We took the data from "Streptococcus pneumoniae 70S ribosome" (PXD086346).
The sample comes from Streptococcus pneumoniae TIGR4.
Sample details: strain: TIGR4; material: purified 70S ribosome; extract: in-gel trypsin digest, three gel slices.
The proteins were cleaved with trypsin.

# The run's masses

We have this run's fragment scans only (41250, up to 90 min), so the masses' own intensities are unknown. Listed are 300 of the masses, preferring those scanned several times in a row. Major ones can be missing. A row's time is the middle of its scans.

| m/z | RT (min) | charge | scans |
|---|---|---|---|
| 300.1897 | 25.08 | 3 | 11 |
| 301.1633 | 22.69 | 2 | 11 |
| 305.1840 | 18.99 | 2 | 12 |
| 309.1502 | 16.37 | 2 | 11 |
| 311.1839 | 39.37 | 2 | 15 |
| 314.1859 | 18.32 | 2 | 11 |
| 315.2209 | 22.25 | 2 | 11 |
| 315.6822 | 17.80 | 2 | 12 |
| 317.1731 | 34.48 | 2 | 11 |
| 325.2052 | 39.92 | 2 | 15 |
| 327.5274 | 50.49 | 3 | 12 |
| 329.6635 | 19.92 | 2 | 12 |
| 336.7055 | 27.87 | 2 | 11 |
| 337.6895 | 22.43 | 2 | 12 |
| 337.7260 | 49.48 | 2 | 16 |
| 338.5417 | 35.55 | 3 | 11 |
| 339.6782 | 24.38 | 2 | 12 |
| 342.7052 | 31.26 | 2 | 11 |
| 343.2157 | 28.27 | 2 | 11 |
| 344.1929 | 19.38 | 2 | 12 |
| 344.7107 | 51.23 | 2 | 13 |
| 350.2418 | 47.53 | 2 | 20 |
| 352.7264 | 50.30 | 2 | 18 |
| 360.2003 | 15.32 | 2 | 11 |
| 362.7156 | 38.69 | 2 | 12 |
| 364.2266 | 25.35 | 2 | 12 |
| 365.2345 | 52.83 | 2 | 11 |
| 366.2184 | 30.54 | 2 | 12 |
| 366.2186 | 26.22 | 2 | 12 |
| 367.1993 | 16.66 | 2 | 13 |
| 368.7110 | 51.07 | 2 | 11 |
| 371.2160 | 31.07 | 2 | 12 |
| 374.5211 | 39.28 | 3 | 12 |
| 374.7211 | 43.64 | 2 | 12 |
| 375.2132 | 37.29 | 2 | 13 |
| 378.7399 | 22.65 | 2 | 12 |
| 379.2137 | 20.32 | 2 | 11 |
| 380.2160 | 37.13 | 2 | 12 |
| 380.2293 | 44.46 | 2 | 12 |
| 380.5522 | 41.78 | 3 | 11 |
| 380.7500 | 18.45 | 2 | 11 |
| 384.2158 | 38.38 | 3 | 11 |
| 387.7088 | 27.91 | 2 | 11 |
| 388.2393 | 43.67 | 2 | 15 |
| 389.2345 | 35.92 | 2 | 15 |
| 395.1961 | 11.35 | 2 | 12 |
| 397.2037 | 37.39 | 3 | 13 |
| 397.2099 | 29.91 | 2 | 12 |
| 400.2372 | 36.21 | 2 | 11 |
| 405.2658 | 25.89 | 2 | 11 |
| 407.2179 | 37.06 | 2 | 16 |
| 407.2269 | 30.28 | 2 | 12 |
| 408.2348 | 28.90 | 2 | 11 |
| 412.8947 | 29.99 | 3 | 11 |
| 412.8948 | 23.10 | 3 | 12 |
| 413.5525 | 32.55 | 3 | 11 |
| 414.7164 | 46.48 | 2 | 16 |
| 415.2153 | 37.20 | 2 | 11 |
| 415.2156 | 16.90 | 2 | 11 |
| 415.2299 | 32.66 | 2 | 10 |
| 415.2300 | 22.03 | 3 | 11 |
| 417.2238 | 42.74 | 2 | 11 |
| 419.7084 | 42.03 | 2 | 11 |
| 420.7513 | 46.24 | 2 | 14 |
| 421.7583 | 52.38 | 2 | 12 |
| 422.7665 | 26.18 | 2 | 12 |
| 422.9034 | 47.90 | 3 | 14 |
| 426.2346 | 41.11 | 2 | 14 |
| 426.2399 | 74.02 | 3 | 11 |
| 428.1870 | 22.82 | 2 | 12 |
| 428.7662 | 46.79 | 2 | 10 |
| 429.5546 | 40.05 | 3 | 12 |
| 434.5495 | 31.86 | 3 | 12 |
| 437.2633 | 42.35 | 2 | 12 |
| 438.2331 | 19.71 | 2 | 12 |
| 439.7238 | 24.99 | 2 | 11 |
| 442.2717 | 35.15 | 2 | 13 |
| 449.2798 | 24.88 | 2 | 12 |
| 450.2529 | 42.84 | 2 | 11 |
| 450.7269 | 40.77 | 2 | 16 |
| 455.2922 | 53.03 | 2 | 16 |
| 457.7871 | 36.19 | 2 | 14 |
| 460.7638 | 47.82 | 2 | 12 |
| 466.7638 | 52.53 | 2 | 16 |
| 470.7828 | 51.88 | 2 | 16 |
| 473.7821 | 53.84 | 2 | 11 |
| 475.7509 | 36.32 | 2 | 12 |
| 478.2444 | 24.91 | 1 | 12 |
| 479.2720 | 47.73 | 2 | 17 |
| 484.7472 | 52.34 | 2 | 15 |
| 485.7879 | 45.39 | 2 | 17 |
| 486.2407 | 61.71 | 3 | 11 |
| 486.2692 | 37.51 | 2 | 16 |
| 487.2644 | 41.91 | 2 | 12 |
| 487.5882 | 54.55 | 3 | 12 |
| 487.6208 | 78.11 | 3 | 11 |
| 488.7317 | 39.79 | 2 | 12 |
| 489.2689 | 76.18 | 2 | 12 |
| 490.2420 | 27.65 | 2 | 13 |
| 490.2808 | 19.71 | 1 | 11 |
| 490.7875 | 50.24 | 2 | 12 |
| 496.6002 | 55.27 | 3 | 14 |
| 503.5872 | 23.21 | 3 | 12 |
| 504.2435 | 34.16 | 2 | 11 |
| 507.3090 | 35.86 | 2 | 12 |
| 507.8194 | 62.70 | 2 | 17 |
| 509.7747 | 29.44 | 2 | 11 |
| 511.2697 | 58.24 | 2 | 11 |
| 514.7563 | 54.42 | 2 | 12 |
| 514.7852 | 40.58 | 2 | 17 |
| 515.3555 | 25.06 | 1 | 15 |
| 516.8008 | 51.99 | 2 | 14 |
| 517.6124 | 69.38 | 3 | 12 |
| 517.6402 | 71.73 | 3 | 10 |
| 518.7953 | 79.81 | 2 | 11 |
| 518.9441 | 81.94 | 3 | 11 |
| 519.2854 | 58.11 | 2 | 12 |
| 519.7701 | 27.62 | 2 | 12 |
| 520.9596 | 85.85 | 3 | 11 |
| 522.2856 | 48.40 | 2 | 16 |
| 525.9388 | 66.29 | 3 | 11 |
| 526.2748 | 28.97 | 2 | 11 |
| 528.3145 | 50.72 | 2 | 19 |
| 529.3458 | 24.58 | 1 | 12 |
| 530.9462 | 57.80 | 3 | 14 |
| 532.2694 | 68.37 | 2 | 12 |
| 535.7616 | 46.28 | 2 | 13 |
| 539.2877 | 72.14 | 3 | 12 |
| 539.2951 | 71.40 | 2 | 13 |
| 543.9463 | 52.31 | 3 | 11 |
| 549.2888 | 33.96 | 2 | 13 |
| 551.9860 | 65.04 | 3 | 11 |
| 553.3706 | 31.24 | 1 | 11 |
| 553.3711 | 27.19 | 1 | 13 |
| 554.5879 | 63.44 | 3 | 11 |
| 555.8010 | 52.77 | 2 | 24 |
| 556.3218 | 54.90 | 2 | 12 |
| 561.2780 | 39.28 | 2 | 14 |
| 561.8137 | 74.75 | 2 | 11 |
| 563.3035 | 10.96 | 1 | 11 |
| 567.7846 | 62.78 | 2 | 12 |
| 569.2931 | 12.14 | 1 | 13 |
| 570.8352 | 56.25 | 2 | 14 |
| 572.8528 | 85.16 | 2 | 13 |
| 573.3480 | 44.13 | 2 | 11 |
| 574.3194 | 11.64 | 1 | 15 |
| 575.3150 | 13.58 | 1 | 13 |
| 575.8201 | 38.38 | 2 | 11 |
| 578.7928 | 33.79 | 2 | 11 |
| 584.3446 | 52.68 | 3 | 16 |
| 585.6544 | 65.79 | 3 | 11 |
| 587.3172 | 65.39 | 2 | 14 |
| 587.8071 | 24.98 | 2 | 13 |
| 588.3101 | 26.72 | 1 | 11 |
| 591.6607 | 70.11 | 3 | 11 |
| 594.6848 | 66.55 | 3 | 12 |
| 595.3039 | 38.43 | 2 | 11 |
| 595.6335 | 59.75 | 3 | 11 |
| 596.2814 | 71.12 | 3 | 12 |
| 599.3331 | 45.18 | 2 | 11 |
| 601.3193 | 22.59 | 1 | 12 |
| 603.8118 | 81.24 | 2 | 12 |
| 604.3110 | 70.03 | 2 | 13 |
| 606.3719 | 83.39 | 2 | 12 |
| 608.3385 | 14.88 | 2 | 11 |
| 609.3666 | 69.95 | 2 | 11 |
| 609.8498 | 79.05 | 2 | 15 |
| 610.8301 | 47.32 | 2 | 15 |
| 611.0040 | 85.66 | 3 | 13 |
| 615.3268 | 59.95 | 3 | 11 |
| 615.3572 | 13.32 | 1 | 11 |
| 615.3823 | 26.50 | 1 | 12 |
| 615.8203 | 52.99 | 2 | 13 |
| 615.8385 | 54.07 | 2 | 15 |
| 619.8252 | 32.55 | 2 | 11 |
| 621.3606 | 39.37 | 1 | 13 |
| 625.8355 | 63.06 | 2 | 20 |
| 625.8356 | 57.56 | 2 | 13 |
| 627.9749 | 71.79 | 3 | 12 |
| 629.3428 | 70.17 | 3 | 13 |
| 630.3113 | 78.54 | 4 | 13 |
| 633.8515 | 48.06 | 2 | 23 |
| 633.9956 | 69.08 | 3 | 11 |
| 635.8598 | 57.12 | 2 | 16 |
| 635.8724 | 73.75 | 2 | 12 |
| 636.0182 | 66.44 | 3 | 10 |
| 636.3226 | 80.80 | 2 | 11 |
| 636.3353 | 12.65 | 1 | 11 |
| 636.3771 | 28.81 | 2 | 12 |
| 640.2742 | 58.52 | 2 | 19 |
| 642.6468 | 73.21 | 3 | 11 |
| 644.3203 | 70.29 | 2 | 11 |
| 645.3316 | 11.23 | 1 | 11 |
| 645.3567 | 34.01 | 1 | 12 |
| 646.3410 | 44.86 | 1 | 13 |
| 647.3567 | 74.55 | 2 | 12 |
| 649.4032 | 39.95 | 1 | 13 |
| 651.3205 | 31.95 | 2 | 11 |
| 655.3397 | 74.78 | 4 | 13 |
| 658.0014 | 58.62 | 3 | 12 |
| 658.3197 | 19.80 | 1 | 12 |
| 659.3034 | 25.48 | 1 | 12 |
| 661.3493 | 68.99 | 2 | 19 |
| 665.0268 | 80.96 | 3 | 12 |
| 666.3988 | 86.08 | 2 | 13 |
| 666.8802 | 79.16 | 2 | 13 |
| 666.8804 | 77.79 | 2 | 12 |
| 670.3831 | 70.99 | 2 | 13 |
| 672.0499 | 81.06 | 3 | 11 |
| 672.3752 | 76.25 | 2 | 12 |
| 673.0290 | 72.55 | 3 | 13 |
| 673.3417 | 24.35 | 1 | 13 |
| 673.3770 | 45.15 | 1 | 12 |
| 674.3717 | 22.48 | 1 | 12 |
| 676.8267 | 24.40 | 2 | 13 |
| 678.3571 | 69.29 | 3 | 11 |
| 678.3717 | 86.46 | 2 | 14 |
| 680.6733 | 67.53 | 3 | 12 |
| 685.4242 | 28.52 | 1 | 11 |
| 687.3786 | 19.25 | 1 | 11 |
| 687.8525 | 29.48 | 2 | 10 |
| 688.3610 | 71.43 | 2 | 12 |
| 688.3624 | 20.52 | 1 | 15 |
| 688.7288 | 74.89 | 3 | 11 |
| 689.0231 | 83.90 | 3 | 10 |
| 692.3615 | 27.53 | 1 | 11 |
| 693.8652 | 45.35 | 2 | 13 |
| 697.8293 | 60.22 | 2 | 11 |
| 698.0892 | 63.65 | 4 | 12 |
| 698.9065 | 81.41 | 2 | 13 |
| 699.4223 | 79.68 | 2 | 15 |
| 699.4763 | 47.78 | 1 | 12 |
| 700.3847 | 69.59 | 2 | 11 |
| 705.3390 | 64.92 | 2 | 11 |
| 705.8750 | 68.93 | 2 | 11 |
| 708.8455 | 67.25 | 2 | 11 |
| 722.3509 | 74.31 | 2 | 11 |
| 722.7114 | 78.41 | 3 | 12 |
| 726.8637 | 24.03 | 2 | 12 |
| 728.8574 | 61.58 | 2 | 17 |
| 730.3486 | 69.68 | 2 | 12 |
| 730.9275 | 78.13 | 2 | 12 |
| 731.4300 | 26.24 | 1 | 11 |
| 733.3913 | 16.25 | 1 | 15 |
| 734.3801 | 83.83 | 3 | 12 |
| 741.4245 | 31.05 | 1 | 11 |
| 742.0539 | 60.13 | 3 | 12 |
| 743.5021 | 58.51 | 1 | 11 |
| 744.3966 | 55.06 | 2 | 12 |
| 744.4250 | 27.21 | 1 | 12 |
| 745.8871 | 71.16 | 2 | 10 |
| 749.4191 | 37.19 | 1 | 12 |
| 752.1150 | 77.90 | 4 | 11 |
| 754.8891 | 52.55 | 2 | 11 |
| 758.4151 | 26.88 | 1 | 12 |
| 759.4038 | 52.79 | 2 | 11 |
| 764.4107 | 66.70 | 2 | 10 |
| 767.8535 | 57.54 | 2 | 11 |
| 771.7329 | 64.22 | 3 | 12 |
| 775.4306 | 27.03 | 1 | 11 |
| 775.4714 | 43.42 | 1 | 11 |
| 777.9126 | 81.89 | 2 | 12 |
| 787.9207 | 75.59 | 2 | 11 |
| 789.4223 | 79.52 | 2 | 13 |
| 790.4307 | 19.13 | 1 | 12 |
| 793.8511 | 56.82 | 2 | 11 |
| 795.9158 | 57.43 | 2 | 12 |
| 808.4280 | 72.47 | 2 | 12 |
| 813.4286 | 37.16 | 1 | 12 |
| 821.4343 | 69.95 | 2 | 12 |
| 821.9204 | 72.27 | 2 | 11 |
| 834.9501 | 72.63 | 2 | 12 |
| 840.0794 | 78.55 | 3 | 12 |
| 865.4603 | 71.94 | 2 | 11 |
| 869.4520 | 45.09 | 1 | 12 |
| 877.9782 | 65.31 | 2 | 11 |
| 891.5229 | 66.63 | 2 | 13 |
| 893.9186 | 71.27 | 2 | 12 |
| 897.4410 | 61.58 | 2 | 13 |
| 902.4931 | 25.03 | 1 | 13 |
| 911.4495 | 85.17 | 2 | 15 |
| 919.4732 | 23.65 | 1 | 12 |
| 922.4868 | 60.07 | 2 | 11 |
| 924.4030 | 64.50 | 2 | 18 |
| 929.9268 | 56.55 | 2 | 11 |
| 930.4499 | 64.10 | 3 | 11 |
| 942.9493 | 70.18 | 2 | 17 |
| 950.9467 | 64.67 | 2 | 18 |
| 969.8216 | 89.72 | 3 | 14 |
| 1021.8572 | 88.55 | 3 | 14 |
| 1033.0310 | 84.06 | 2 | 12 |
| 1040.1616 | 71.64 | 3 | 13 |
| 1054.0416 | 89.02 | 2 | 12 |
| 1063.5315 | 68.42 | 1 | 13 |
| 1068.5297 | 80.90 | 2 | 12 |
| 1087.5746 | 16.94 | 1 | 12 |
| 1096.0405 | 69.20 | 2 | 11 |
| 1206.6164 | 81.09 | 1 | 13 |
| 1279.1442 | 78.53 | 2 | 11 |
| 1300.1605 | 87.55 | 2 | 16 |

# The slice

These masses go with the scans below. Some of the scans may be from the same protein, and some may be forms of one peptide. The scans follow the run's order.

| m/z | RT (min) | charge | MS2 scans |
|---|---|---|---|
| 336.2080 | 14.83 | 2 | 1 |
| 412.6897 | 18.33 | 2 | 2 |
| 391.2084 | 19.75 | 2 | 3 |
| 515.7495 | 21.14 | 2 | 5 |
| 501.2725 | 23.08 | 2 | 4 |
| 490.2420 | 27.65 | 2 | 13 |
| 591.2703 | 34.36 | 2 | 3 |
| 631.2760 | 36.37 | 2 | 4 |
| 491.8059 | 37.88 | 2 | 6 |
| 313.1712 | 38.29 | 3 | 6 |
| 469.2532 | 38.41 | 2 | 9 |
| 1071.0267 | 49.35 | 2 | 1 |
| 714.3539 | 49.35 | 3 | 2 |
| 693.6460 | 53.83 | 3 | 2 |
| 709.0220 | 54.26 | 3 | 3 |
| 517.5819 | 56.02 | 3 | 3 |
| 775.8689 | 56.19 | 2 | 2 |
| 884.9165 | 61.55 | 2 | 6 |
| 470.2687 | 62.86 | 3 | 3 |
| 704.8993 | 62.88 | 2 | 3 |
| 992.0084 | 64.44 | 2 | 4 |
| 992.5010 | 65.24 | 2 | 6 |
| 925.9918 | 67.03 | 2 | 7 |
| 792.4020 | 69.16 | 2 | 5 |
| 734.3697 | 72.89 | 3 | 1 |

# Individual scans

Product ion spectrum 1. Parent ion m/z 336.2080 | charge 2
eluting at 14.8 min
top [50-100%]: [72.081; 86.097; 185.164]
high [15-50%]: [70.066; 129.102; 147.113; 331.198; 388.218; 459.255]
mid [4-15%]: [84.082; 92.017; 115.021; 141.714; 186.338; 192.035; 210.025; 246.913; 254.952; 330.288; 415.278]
Assigned peaks: y1 (147.113) | y3 (331.198) | y4 (388.218) | y5 (459.255) | y1-18 (129.102) | a2 (185.164) | immonium P (70.066) | immonium V (72.081) | immonium K-17 (84.082) | immonium L/I (86.097)
Possible sequences:
- VIAGPSK | very likely
Source protein: ATP-dependent zinc metalloprotease FtsH (ftsH, O69076)

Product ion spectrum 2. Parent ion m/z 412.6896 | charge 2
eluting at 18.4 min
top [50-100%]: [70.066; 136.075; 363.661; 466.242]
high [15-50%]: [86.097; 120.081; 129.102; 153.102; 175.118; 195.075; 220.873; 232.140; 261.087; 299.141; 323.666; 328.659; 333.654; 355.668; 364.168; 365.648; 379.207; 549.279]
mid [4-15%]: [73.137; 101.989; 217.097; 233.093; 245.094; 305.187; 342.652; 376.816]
Assigned peaks: y1 (175.118) | y2 (232.140) | y3 (379.207) | y4 (466.242) | y6^2+ (355.668) | y5-64 (549.279) | y6-64^2+ (323.666) | b2-17 (195.075) | int. PM(ox) (245.094) | immonium P (70.066) | immonium F (120.081)
Possible sequences:
- NPM(ox)SFGR | near certain
Source protein: ATP-dependent zinc metalloprotease FtsH (ftsH, O69076)

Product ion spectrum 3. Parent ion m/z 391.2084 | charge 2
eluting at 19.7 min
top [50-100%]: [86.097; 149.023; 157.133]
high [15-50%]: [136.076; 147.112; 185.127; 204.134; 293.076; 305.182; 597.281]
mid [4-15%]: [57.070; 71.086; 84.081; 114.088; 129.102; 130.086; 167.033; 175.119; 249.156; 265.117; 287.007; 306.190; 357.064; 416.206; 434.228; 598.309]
Assigned peaks: y1 (147.112) | y2 (204.134) | y3 (305.182) | y4 (434.228) | y5 (597.281) | b2 (185.127) | y1-18 (129.102) | y1-17 (130.086) | y4-18 (416.206) | a2 (157.133) | immonium K-17 (84.081) | immonium L/I (86.097) | immonium Y (136.076)
Possible sequences:
- ALYETGK | near certain
Source protein: ATP-dependent zinc metalloprotease FtsH (ftsH, O69076)

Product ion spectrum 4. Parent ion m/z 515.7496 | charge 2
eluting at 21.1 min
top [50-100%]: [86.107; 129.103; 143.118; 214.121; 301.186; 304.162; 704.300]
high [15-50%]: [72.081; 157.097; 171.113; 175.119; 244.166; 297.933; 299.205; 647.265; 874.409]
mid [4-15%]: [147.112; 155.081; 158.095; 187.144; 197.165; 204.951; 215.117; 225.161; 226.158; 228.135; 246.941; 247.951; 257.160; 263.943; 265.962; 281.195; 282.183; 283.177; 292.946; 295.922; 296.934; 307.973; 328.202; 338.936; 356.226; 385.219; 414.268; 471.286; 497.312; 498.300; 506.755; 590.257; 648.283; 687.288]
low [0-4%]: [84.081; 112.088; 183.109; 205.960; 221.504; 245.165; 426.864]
Assigned peaks: y1 (175.119) | y2 (304.162) | y5 (590.257) | y6 (647.265) | y7 (704.300) | y9 (874.409) | b2 (157.097) | b3 (214.121) | y1-17 (158.095) | a2 (129.103) | int. GL-28 (143.118) | int. GL (171.113) | int. GLG (228.135) | immonium V (72.081) | immonium R-17 (112.088)
Possible sequences:
- GVGLGGGNDER | near certain
Source protein: ATP-dependent zinc metalloprotease FtsH (ftsH, O69076)

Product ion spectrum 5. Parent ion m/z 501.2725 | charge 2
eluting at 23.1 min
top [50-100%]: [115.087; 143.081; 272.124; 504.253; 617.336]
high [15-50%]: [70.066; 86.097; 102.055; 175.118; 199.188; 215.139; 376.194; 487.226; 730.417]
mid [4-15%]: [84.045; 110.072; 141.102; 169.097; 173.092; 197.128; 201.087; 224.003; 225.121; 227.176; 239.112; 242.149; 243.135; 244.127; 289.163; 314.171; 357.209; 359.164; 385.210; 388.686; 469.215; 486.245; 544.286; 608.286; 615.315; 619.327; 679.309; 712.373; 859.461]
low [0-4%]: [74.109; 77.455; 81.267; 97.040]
Assigned peaks: y1 (175.118) | y2 (289.163) | y3 (376.194) | y4 (504.253) | y5 (617.336) | y6 (730.417) | y7 (859.461) | b2 (143.081) | b3 (272.124) | b4 (385.210) | y3-17 (359.164) | y4-18 (486.245) | y4-17 (487.226) | a2 (115.087) | a3 (244.127) | int. AE-28 (173.092) | int. AE (201.087) | int. EI-28 (215.139) | int. II (227.176) | int. IQ (242.149) | int. EI (243.135) | int. AEI (314.171) | immonium E-18 (84.045) | immonium L/I (86.097) | immonium E (102.055)
Possible sequences:
- AAEIIQSNR | near certain
Source protein: ATP-dependent zinc metalloprotease FtsH (ftsH, O69076)

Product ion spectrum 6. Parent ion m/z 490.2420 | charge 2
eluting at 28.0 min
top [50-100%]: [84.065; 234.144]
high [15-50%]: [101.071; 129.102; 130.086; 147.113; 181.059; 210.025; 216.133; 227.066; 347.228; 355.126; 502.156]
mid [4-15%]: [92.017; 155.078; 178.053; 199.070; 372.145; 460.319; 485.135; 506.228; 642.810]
Assigned peaks: y1 (147.113) | y2 (234.144) | y3 (347.228) | y4 (460.319) | y1-18 (129.102) | y1-17 (130.086) | y2-18 (216.133) | b2-18 (227.066) | b3-18 (355.126) | b4-18 (502.156) | immonium Q (101.071)
Possible sequences:
- EDQM(ox)LLSK | near certain
Source protein: ATP-dependent zinc metalloprotease FtsH (ftsH, O69076)

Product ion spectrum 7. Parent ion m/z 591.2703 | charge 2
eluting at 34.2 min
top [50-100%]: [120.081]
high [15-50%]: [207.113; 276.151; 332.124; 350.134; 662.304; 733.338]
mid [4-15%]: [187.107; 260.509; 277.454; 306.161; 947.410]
Assigned peaks: y2 (276.151) | y6 (662.304) | y7 (733.338) | b3 (350.134) | b3-18 (332.124) | a2 (207.113) | immonium F (120.081)
Possible sequences:
- FSDVAGAEEEK | very likely
Source protein: ATP-dependent zinc metalloprotease FtsH (ftsH, O69076)

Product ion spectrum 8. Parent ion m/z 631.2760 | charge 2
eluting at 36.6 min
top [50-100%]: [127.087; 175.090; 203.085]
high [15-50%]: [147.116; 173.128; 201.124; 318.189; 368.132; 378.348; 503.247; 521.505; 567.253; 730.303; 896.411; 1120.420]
Assigned peaks: y5 (567.253) | y6 (730.303) | b2 (203.085) | y5-64 (503.247) | a2 (175.090) | int. VT-28 (173.128) | int. VT (201.124)
Possible sequences:
- AMVTEYGM(ox)SEK | very likely
Source protein: ATP-dependent zinc metalloprotease FtsH (ftsH, O69076)

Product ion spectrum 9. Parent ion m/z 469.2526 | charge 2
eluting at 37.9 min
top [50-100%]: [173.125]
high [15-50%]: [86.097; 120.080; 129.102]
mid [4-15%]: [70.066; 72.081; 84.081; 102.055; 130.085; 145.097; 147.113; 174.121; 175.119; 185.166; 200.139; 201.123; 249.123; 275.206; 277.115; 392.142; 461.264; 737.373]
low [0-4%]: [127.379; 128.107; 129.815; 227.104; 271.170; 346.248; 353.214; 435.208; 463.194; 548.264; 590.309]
Assigned peaks: y1 (147.113) | y2 (275.206) | y3 (346.248) | y4 (461.264) | y5 (590.309) | y6 (737.373) | b2 (201.123) | y1-18 (129.102) | y1-17 (130.085) | a2 (173.125) | int. AK (200.139) | int. FE-28 (249.123) | int. FE (277.115) | int. FED (392.142) | immonium K-17 (84.081) | immonium L/I (86.097) | immonium E (102.055) | immonium F (120.080)
Possible sequences:
- SLFEDAKK | near certain
Source protein: ATP-dependent zinc metalloprotease FtsH (ftsH, O69076)

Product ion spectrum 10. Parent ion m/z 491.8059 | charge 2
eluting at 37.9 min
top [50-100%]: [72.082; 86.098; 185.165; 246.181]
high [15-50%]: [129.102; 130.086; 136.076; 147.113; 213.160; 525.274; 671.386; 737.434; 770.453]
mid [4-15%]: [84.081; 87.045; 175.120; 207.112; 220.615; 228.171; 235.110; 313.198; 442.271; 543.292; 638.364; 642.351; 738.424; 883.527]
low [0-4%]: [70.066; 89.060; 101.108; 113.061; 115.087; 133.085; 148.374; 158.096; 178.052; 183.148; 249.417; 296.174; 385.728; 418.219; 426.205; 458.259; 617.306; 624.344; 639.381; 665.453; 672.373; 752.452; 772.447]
Assigned peaks: y1 (147.113) | y2 (246.181) | y4 (458.259) | y6 (671.386) | y7 (770.453) | y7^2+ (385.728) | y8 (883.527) | y8^2+ (442.271) | b2 (213.160) | b7 (737.434) | y1-18 (129.102) | y1-17 (130.086) | y2-18 (228.171) | y7-18 (752.452) | a2 (185.165) | int. VGR (313.198) | immonium P (70.066) | immonium V (72.082) | immonium K-17 (84.081) | immonium L/I (86.098) | immonium K (101.108)
Possible sequences:
- VLVGRPDVK | near certain
Source protein: ATP-dependent zinc metalloprotease FtsH (ftsH, O69076)

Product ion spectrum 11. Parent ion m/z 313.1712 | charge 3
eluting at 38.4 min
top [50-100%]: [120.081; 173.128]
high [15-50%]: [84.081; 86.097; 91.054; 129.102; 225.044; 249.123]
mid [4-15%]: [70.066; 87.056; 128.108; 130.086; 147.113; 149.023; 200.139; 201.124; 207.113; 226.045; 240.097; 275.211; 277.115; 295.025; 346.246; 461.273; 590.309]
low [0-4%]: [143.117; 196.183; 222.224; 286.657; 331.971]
Same neutral mass as scan 9, at another charge and at about the same time. Recurring here: scan 9's b2, y1, y2, y3 and y4.
Assigned peaks: y1 (147.113) | y2 (275.211) | y3 (346.246) | y4 (461.273) | b2 (201.124) | y1-18 (129.102) | y1-17 (130.086) | y5-18^2+ (286.657) | a2 (173.128) | int. AK (200.139) | immonium K-17 (84.081) | immonium L/I (86.097) | immonium F (120.081)
Possible sequences:
- SLFEDAKK | near certain
Source protein: ATP-dependent zinc metalloprotease FtsH (ftsH, O69076)

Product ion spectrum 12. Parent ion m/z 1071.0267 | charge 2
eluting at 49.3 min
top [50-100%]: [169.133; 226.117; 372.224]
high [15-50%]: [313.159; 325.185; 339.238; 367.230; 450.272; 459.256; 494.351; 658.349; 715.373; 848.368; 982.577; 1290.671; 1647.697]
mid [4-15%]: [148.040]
Assigned peaks: y3 (372.224) | y4 (459.256) | y7 (715.373) | b4 (367.230) | b6 (658.349) | a4 (339.238) | int. PVQ (325.185)
Possible sequences:
- LGPVQYEGNHAM(ox)LGAQSPQK | very likely
Source protein: ATP-dependent zinc metalloprotease FtsH (ftsH, O69076)

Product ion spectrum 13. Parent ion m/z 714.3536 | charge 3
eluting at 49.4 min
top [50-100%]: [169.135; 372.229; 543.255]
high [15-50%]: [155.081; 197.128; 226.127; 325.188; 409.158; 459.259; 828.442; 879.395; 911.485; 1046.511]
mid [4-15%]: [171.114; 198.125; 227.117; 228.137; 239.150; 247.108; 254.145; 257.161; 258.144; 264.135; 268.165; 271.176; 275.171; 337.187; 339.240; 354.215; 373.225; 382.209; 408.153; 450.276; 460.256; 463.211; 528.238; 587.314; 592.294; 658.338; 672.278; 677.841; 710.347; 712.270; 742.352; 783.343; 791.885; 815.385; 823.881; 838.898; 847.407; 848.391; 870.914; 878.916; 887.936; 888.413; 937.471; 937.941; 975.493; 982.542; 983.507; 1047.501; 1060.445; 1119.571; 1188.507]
Assigned peaks: y2 (275.171) | y3 (372.229) | y4 (459.259) | y5 (587.314) | y8 (828.442) | y9 (975.493) | y10 (1046.511) | y11^2+ (592.294) | y13^2+ (677.841) | y15^2+ (823.881) | b2 (171.114) | b3 (268.165) | b14^2+ (742.352) | y2-18 (257.161) | y2-17 (258.144) | y3-18 (354.215) | y15-64^2+ (791.885) | y15-17^2+ (815.385) | y16-18^2+ (878.916) | y16-17^2+ (879.395) | int. PVQ (325.188) | int. GPVQ (382.209)
Possible sequences:
- LGPVQYEGNHAM(ox)LGAQSPQK | near certain
Source protein: ATP-dependent zinc metalloprotease FtsH (ftsH, O69076)

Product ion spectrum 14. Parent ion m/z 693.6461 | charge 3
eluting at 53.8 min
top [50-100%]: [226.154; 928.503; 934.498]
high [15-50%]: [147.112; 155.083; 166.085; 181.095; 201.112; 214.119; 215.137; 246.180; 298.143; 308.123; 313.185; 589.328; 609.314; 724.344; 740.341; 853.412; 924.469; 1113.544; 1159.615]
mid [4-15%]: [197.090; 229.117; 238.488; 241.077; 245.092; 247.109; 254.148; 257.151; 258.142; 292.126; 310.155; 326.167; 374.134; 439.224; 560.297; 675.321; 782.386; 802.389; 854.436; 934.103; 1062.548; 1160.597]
Assigned peaks: y1 (147.112) | y2 (246.180) | y6 (740.341) | y8 (924.469) | y15^2+ (853.412) | b2 (245.092) | b3 (374.134) | b2-64 (181.095)
Possible sequences:
- M(ox)PEAVEEESHALSYDEVK | very likely
Source protein: ATP-dependent zinc metalloprotease FtsH (ftsH, O69076)

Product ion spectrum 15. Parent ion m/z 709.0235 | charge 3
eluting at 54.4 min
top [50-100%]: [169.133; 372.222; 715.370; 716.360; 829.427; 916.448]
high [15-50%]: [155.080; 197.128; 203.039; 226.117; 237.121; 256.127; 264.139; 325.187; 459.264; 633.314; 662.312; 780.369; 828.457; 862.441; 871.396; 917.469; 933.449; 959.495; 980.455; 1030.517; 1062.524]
Compared with scan 13, the neutral mass is about 15.99 Da lighter. Shared peaks include scan 13's y3 and y8. Shifted by that mass: scan 13's y9 to 959.495, y10 to 1030.517.
Assigned peaks: y3 (372.222) | y7 (715.370) | y8 (828.457) | y9 (959.495) | y10 (1030.517) | y16-17^2+ (871.396) | int. PVQ (325.187)
Possible sequences:
- LGPVQYEGNHAMLGAQSPQK | very likely
Source protein: ATP-dependent zinc metalloprotease FtsH (ftsH, O69076)

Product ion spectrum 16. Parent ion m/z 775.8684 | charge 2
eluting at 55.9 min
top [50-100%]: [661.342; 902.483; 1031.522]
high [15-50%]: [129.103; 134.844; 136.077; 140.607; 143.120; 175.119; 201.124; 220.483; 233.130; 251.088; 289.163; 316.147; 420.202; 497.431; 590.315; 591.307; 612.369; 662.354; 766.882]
Assigned peaks: y1 (175.119) | y3 (289.163) | y4 (420.202) | y6 (590.315) | y7 (661.342) | y9 (902.483) | y10 (1031.522)
Possible sequences:
- EDM(ox)KEQLAGLMGGR | near certain
Source protein: ATP-dependent zinc metalloprotease FtsH (ftsH, O69076)

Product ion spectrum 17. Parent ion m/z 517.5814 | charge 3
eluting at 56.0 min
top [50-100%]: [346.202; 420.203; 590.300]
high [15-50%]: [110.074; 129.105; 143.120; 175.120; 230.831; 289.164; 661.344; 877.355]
Same neutral mass as scan 16, in a different charge state and at about the same time. Shared peaks include scan 16's y1, y3, y4 and y7.
Assigned peaks: y1 (175.120) | y3 (289.164) | y4 (420.203) | y6 (590.300) | y7 (661.344)
Possible sequences:
- EDM(ox)KEQLAGLMGGR | very likely
Source protein: ATP-dependent zinc metalloprotease FtsH (ftsH, O69076)

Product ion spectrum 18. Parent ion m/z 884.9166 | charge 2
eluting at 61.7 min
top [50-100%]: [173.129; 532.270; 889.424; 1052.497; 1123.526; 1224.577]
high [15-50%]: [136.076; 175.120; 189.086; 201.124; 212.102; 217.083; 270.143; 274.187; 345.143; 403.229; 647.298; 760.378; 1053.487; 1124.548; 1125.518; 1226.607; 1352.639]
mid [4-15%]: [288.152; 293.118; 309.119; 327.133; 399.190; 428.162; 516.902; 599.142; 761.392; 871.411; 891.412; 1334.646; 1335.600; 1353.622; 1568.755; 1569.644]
Assigned peaks: y1 (175.120) | y2 (274.187) | y3 (403.229) | y4 (532.270) | y5 (647.298) | y6 (760.378) | y7 (889.424) | y8 (1052.497) | y9 (1123.526) | y10 (1224.577) | y11 (1352.639) | b2 (201.124) | b3 (288.152) | y7-18 (871.411) | y11-18 (1334.646) | y11-17 (1335.600) | b3-18 (270.143) | b4-18 (399.190) | a2 (173.129) | int. SE-28 (189.086) | int. SE (217.083) | immonium Y (136.076)
Possible sequences:
- SISEQTAYEIDEEVR | near certain
Source protein: ATP-dependent zinc metalloprotease FtsH (ftsH, O69076)

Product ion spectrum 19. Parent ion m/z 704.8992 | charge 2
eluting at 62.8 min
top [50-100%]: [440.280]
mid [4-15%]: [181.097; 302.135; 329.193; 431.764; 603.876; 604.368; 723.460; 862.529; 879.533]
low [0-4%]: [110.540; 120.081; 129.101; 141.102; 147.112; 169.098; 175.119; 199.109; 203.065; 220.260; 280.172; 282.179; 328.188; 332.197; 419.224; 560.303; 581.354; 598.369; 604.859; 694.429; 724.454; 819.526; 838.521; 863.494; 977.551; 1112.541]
Assigned peaks: y1 (175.119) | y3 (329.193) | y8^2+ (440.280) | y11^2+ (603.876) | b2 (203.065) | b3 (302.135) | y5-17 (581.354) | y6-17 (694.429) | y8-17 (862.529) | y8-17^2+ (431.764) | y9-17 (977.551) | int. PA-28 (141.102) | int. PA (169.098) | int. PAL (282.179) | int. DVL (328.188)
Possible sequences:
- SDVLDPALLRPGR | near certain
Source protein: ATP-dependent zinc metalloprotease FtsH (ftsH, O69076)

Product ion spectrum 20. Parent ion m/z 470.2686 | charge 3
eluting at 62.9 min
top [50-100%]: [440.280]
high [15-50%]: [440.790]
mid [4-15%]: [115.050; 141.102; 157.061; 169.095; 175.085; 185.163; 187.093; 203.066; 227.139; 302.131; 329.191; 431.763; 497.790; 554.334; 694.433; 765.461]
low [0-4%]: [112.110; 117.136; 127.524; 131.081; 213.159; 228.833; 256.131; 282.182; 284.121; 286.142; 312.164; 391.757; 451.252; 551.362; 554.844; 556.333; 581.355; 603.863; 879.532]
Same neutral mass as scan 19, in a different charge state and at about the same time. The peaks in common include that scan's b2, b3, y3, y8^2+ and y11^2+.
Assigned peaks: y3 (329.191) | y7^2+ (391.757) | y8^2+ (440.280) | y9^2+ (497.790) | y10^2+ (554.334) | y11^2+ (603.863) | b2 (203.066) | b3 (302.131) | y3-17 (312.164) | y5-17 (581.355) | y6-17 (694.433) | y7-17 (765.461) | y8-17^2+ (431.763) | b3-18 (284.121) | int. PA-28 (141.102) | int. PA (169.095) | int. VL-28 (185.163) | int. VL (213.159) | int. PAL (282.182) | int. PALLR (551.362)
Possible sequences:
- SDVLDPALLRPGR | near certain
Source protein: ATP-dependent zinc metalloprotease FtsH (ftsH, O69076)

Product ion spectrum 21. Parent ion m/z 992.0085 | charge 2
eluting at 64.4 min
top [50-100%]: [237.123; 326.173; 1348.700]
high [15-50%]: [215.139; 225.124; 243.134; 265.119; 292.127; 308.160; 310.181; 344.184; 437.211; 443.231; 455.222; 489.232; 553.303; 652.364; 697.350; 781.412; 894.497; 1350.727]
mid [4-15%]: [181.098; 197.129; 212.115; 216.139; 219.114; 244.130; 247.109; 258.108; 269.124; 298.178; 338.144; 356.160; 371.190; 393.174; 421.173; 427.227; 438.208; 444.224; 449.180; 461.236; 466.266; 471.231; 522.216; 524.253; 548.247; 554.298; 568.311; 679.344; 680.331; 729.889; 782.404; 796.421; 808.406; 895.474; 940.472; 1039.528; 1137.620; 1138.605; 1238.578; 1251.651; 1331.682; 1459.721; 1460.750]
Assigned peaks: y2 (310.181) | y4 (466.266) | y5 (553.303) | y6 (652.364) | y7 (781.412) | y8 (894.497) | y11 (1137.620) | y12 (1251.651) | y13 (1348.700) | b2 (243.134) | b3 (344.184) | y13-17 (1331.682) | y14-17 (1459.721) | y14-18^2+ (729.889) | b2-18 (225.124) | b3-18 (326.173) | b4-18 (489.232) | a2 (215.139) | int. TY-28 (237.123) | int. GSV (244.130) | int. TY-18 (247.109) | int. TY (265.119) | int. PNG (269.124) | int. PNGS (356.160) | int. PNGSVI (568.311)
Possible sequences:
- ELTYQPNGSVIEVSGVYK | near certain
Source protein: ATP-dependent zinc metalloprotease FtsH (ftsH, O69076)

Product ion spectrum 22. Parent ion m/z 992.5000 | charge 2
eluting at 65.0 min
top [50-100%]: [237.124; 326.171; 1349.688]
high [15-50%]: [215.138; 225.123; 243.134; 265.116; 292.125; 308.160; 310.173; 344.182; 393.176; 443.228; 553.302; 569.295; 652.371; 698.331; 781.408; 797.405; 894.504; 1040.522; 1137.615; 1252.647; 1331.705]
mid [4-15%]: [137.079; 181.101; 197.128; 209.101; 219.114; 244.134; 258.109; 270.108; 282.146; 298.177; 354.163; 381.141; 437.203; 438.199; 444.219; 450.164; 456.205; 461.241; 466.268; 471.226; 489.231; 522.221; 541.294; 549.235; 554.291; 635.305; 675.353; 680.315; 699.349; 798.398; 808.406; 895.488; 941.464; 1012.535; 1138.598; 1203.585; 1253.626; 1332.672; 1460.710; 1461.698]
Against scan 21, this peptide measures about 0.98 Da heavier. Shared peaks include that scan's b3, y2, y4, y5, y6, y7, y8 and y11. Moved by the same mass: scan 21's y12 to 1252.647, y13 to 1349.688.
Assigned peaks: y2 (310.173) | y4 (466.268) | y5 (553.302) | y6 (652.371) | y7 (781.408) | y8 (894.504) | y11 (1137.615) | y12 (1252.647) | y13 (1349.688) | y13^2+ (675.353) | b2 (243.134) | b3 (344.182) | b5 (635.305) | b11 (1203.585) | y13-18 (1331.705) | y13-17 (1332.672) | y14-17 (1460.710) | b2-18 (225.123) | b3-18 (326.171) | b4-18 (489.231) | a2 (215.138) | int. TY-28 (237.124) | int. TY (265.116) | int. PN(deam)G (270.108) | int. TYQ (393.176) | int. PN(deam)GSVI (569.295)
Possible sequences:
- ELTYQPN(deam)GSVIEVSGVYK | very likely
Source protein: ATP-dependent zinc metalloprotease FtsH (ftsH, O69076)

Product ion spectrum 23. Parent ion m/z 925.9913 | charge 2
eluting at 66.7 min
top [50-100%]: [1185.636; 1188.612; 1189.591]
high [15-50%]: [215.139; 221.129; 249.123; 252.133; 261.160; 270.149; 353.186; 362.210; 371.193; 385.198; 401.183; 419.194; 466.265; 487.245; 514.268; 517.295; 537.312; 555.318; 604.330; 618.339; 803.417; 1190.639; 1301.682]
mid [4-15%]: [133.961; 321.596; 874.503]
Assigned peaks: y4 (517.295) | y5 (604.330) | y11 (1188.612) | y12 (1301.682) | b2 (249.123) | b4-18 (419.194) | a2 (221.129) | int. ELQ (371.193)
Possible sequences:
- FTSTILPADTTVSELQK | very likely
Source protein: ATP-dependent zinc metalloprotease FtsH (ftsH, O69076)

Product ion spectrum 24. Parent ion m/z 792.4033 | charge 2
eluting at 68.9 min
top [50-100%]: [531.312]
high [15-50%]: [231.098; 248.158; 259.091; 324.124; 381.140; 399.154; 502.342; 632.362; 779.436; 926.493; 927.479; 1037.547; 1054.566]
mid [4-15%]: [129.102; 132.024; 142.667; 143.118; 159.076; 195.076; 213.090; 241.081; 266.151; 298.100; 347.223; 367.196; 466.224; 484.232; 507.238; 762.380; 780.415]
Assigned peaks: y2 (248.158) | y3 (347.223) | y5 (531.312) | y6 (632.362) | y7 (779.436) | y8 (926.493) | y9 (1054.566) | b2 (259.091) | y1-18 (129.102) | y9-17 (1037.547) | b2-18 (241.081) | b4-18 (399.154) | a2 (231.098) | int. TG (159.076)
Possible sequences:
- EETGIQFFTPSVTK | near certain
Source protein: ATP-dependent zinc metalloprotease FtsH (ftsH, O69076)

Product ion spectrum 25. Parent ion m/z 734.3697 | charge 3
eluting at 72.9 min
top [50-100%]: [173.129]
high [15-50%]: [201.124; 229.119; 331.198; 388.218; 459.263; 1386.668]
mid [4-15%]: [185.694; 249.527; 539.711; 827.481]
Compared with scan 1, the neutral mass is about 1529.69 Da heavier. The peaks in common include that scan's y3, y4 and y5.
Assigned peaks: y3 (331.198) | y4 (388.218) | y5 (459.263) | y13 (1386.668) | b2 (201.124) | a2 (173.129) | int. ID (229.119)
Possible sequences:
- SIIDASDIDEAEDRVIAGPSK | very likely
Source protein: ATP-dependent zinc metalloprotease FtsH (ftsH, O69076)

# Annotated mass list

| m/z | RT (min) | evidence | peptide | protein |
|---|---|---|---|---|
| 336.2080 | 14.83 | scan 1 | VIAGPSK | ftsH |
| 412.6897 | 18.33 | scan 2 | NPM(ox)SFGR | ftsH |
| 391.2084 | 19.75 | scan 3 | ALYETGK | ftsH |
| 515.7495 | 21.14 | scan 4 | GVGLGGGNDER | ftsH |
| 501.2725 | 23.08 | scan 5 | AAEIIQSNR | ftsH |
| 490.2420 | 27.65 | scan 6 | EDQM(ox)LLSK | ftsH |
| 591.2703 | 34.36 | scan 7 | FSDVAGAEEEK | ftsH |
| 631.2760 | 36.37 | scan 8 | AMVTEYGM(ox)SEK | ftsH |
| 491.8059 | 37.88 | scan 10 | VLVGRPDVK | ftsH |
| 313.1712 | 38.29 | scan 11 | SLFEDAKK | ftsH |
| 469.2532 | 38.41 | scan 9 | SLFEDAKK | ftsH |
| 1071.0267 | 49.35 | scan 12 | LGPVQYEGNHAM(ox)LGAQSPQK | ftsH |
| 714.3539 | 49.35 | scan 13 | LGPVQYEGNHAM(ox)LGAQSPQK | ftsH |
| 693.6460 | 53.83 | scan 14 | M(ox)PEAVEEESHALSYDEVK | ftsH |
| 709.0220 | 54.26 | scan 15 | LGPVQYEGNHAMLGAQSPQK | ftsH |
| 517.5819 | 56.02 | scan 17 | EDM(ox)KEQLAGLMGGR | ftsH |
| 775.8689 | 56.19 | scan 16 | EDM(ox)KEQLAGLMGGR | ftsH |
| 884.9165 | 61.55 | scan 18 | SISEQTAYEIDEEVR | ftsH |
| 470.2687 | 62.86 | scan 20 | SDVLDPALLRPGR | ftsH |
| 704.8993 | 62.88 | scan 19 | SDVLDPALLRPGR | ftsH |
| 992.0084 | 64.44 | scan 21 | ELTYQPNGSVIEVSGVYK | ftsH |
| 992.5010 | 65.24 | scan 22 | ELTYQPN(deam)GSVIEVSGVYK | ftsH |
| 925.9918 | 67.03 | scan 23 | FTSTILPADTTVSELQK | ftsH |
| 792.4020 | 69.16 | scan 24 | EETGIQFFTPSVTK | ftsH |
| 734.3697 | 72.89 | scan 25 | SIIDASDIDEAEDRVIAGPSK | ftsH |

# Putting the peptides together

- Scans 1, 2, 3, 4, 5, 6, 7, 8, 9, 10, 11, 12, 13, 14, 15, 16, 17, 18, 19, 20, 21, 22, 23, 24 and 25: 19 peptides of ATP-dependent zinc metalloprotease FtsH (ftsH, O69076). These scans cover residues 57-74, 81-94, 98-114, 165-171, 186-196, 270-277, 296-306, 335-347, 352-360, 413-433, 487-508, 535-580, 590-598 and 621-645 of its 652 residues.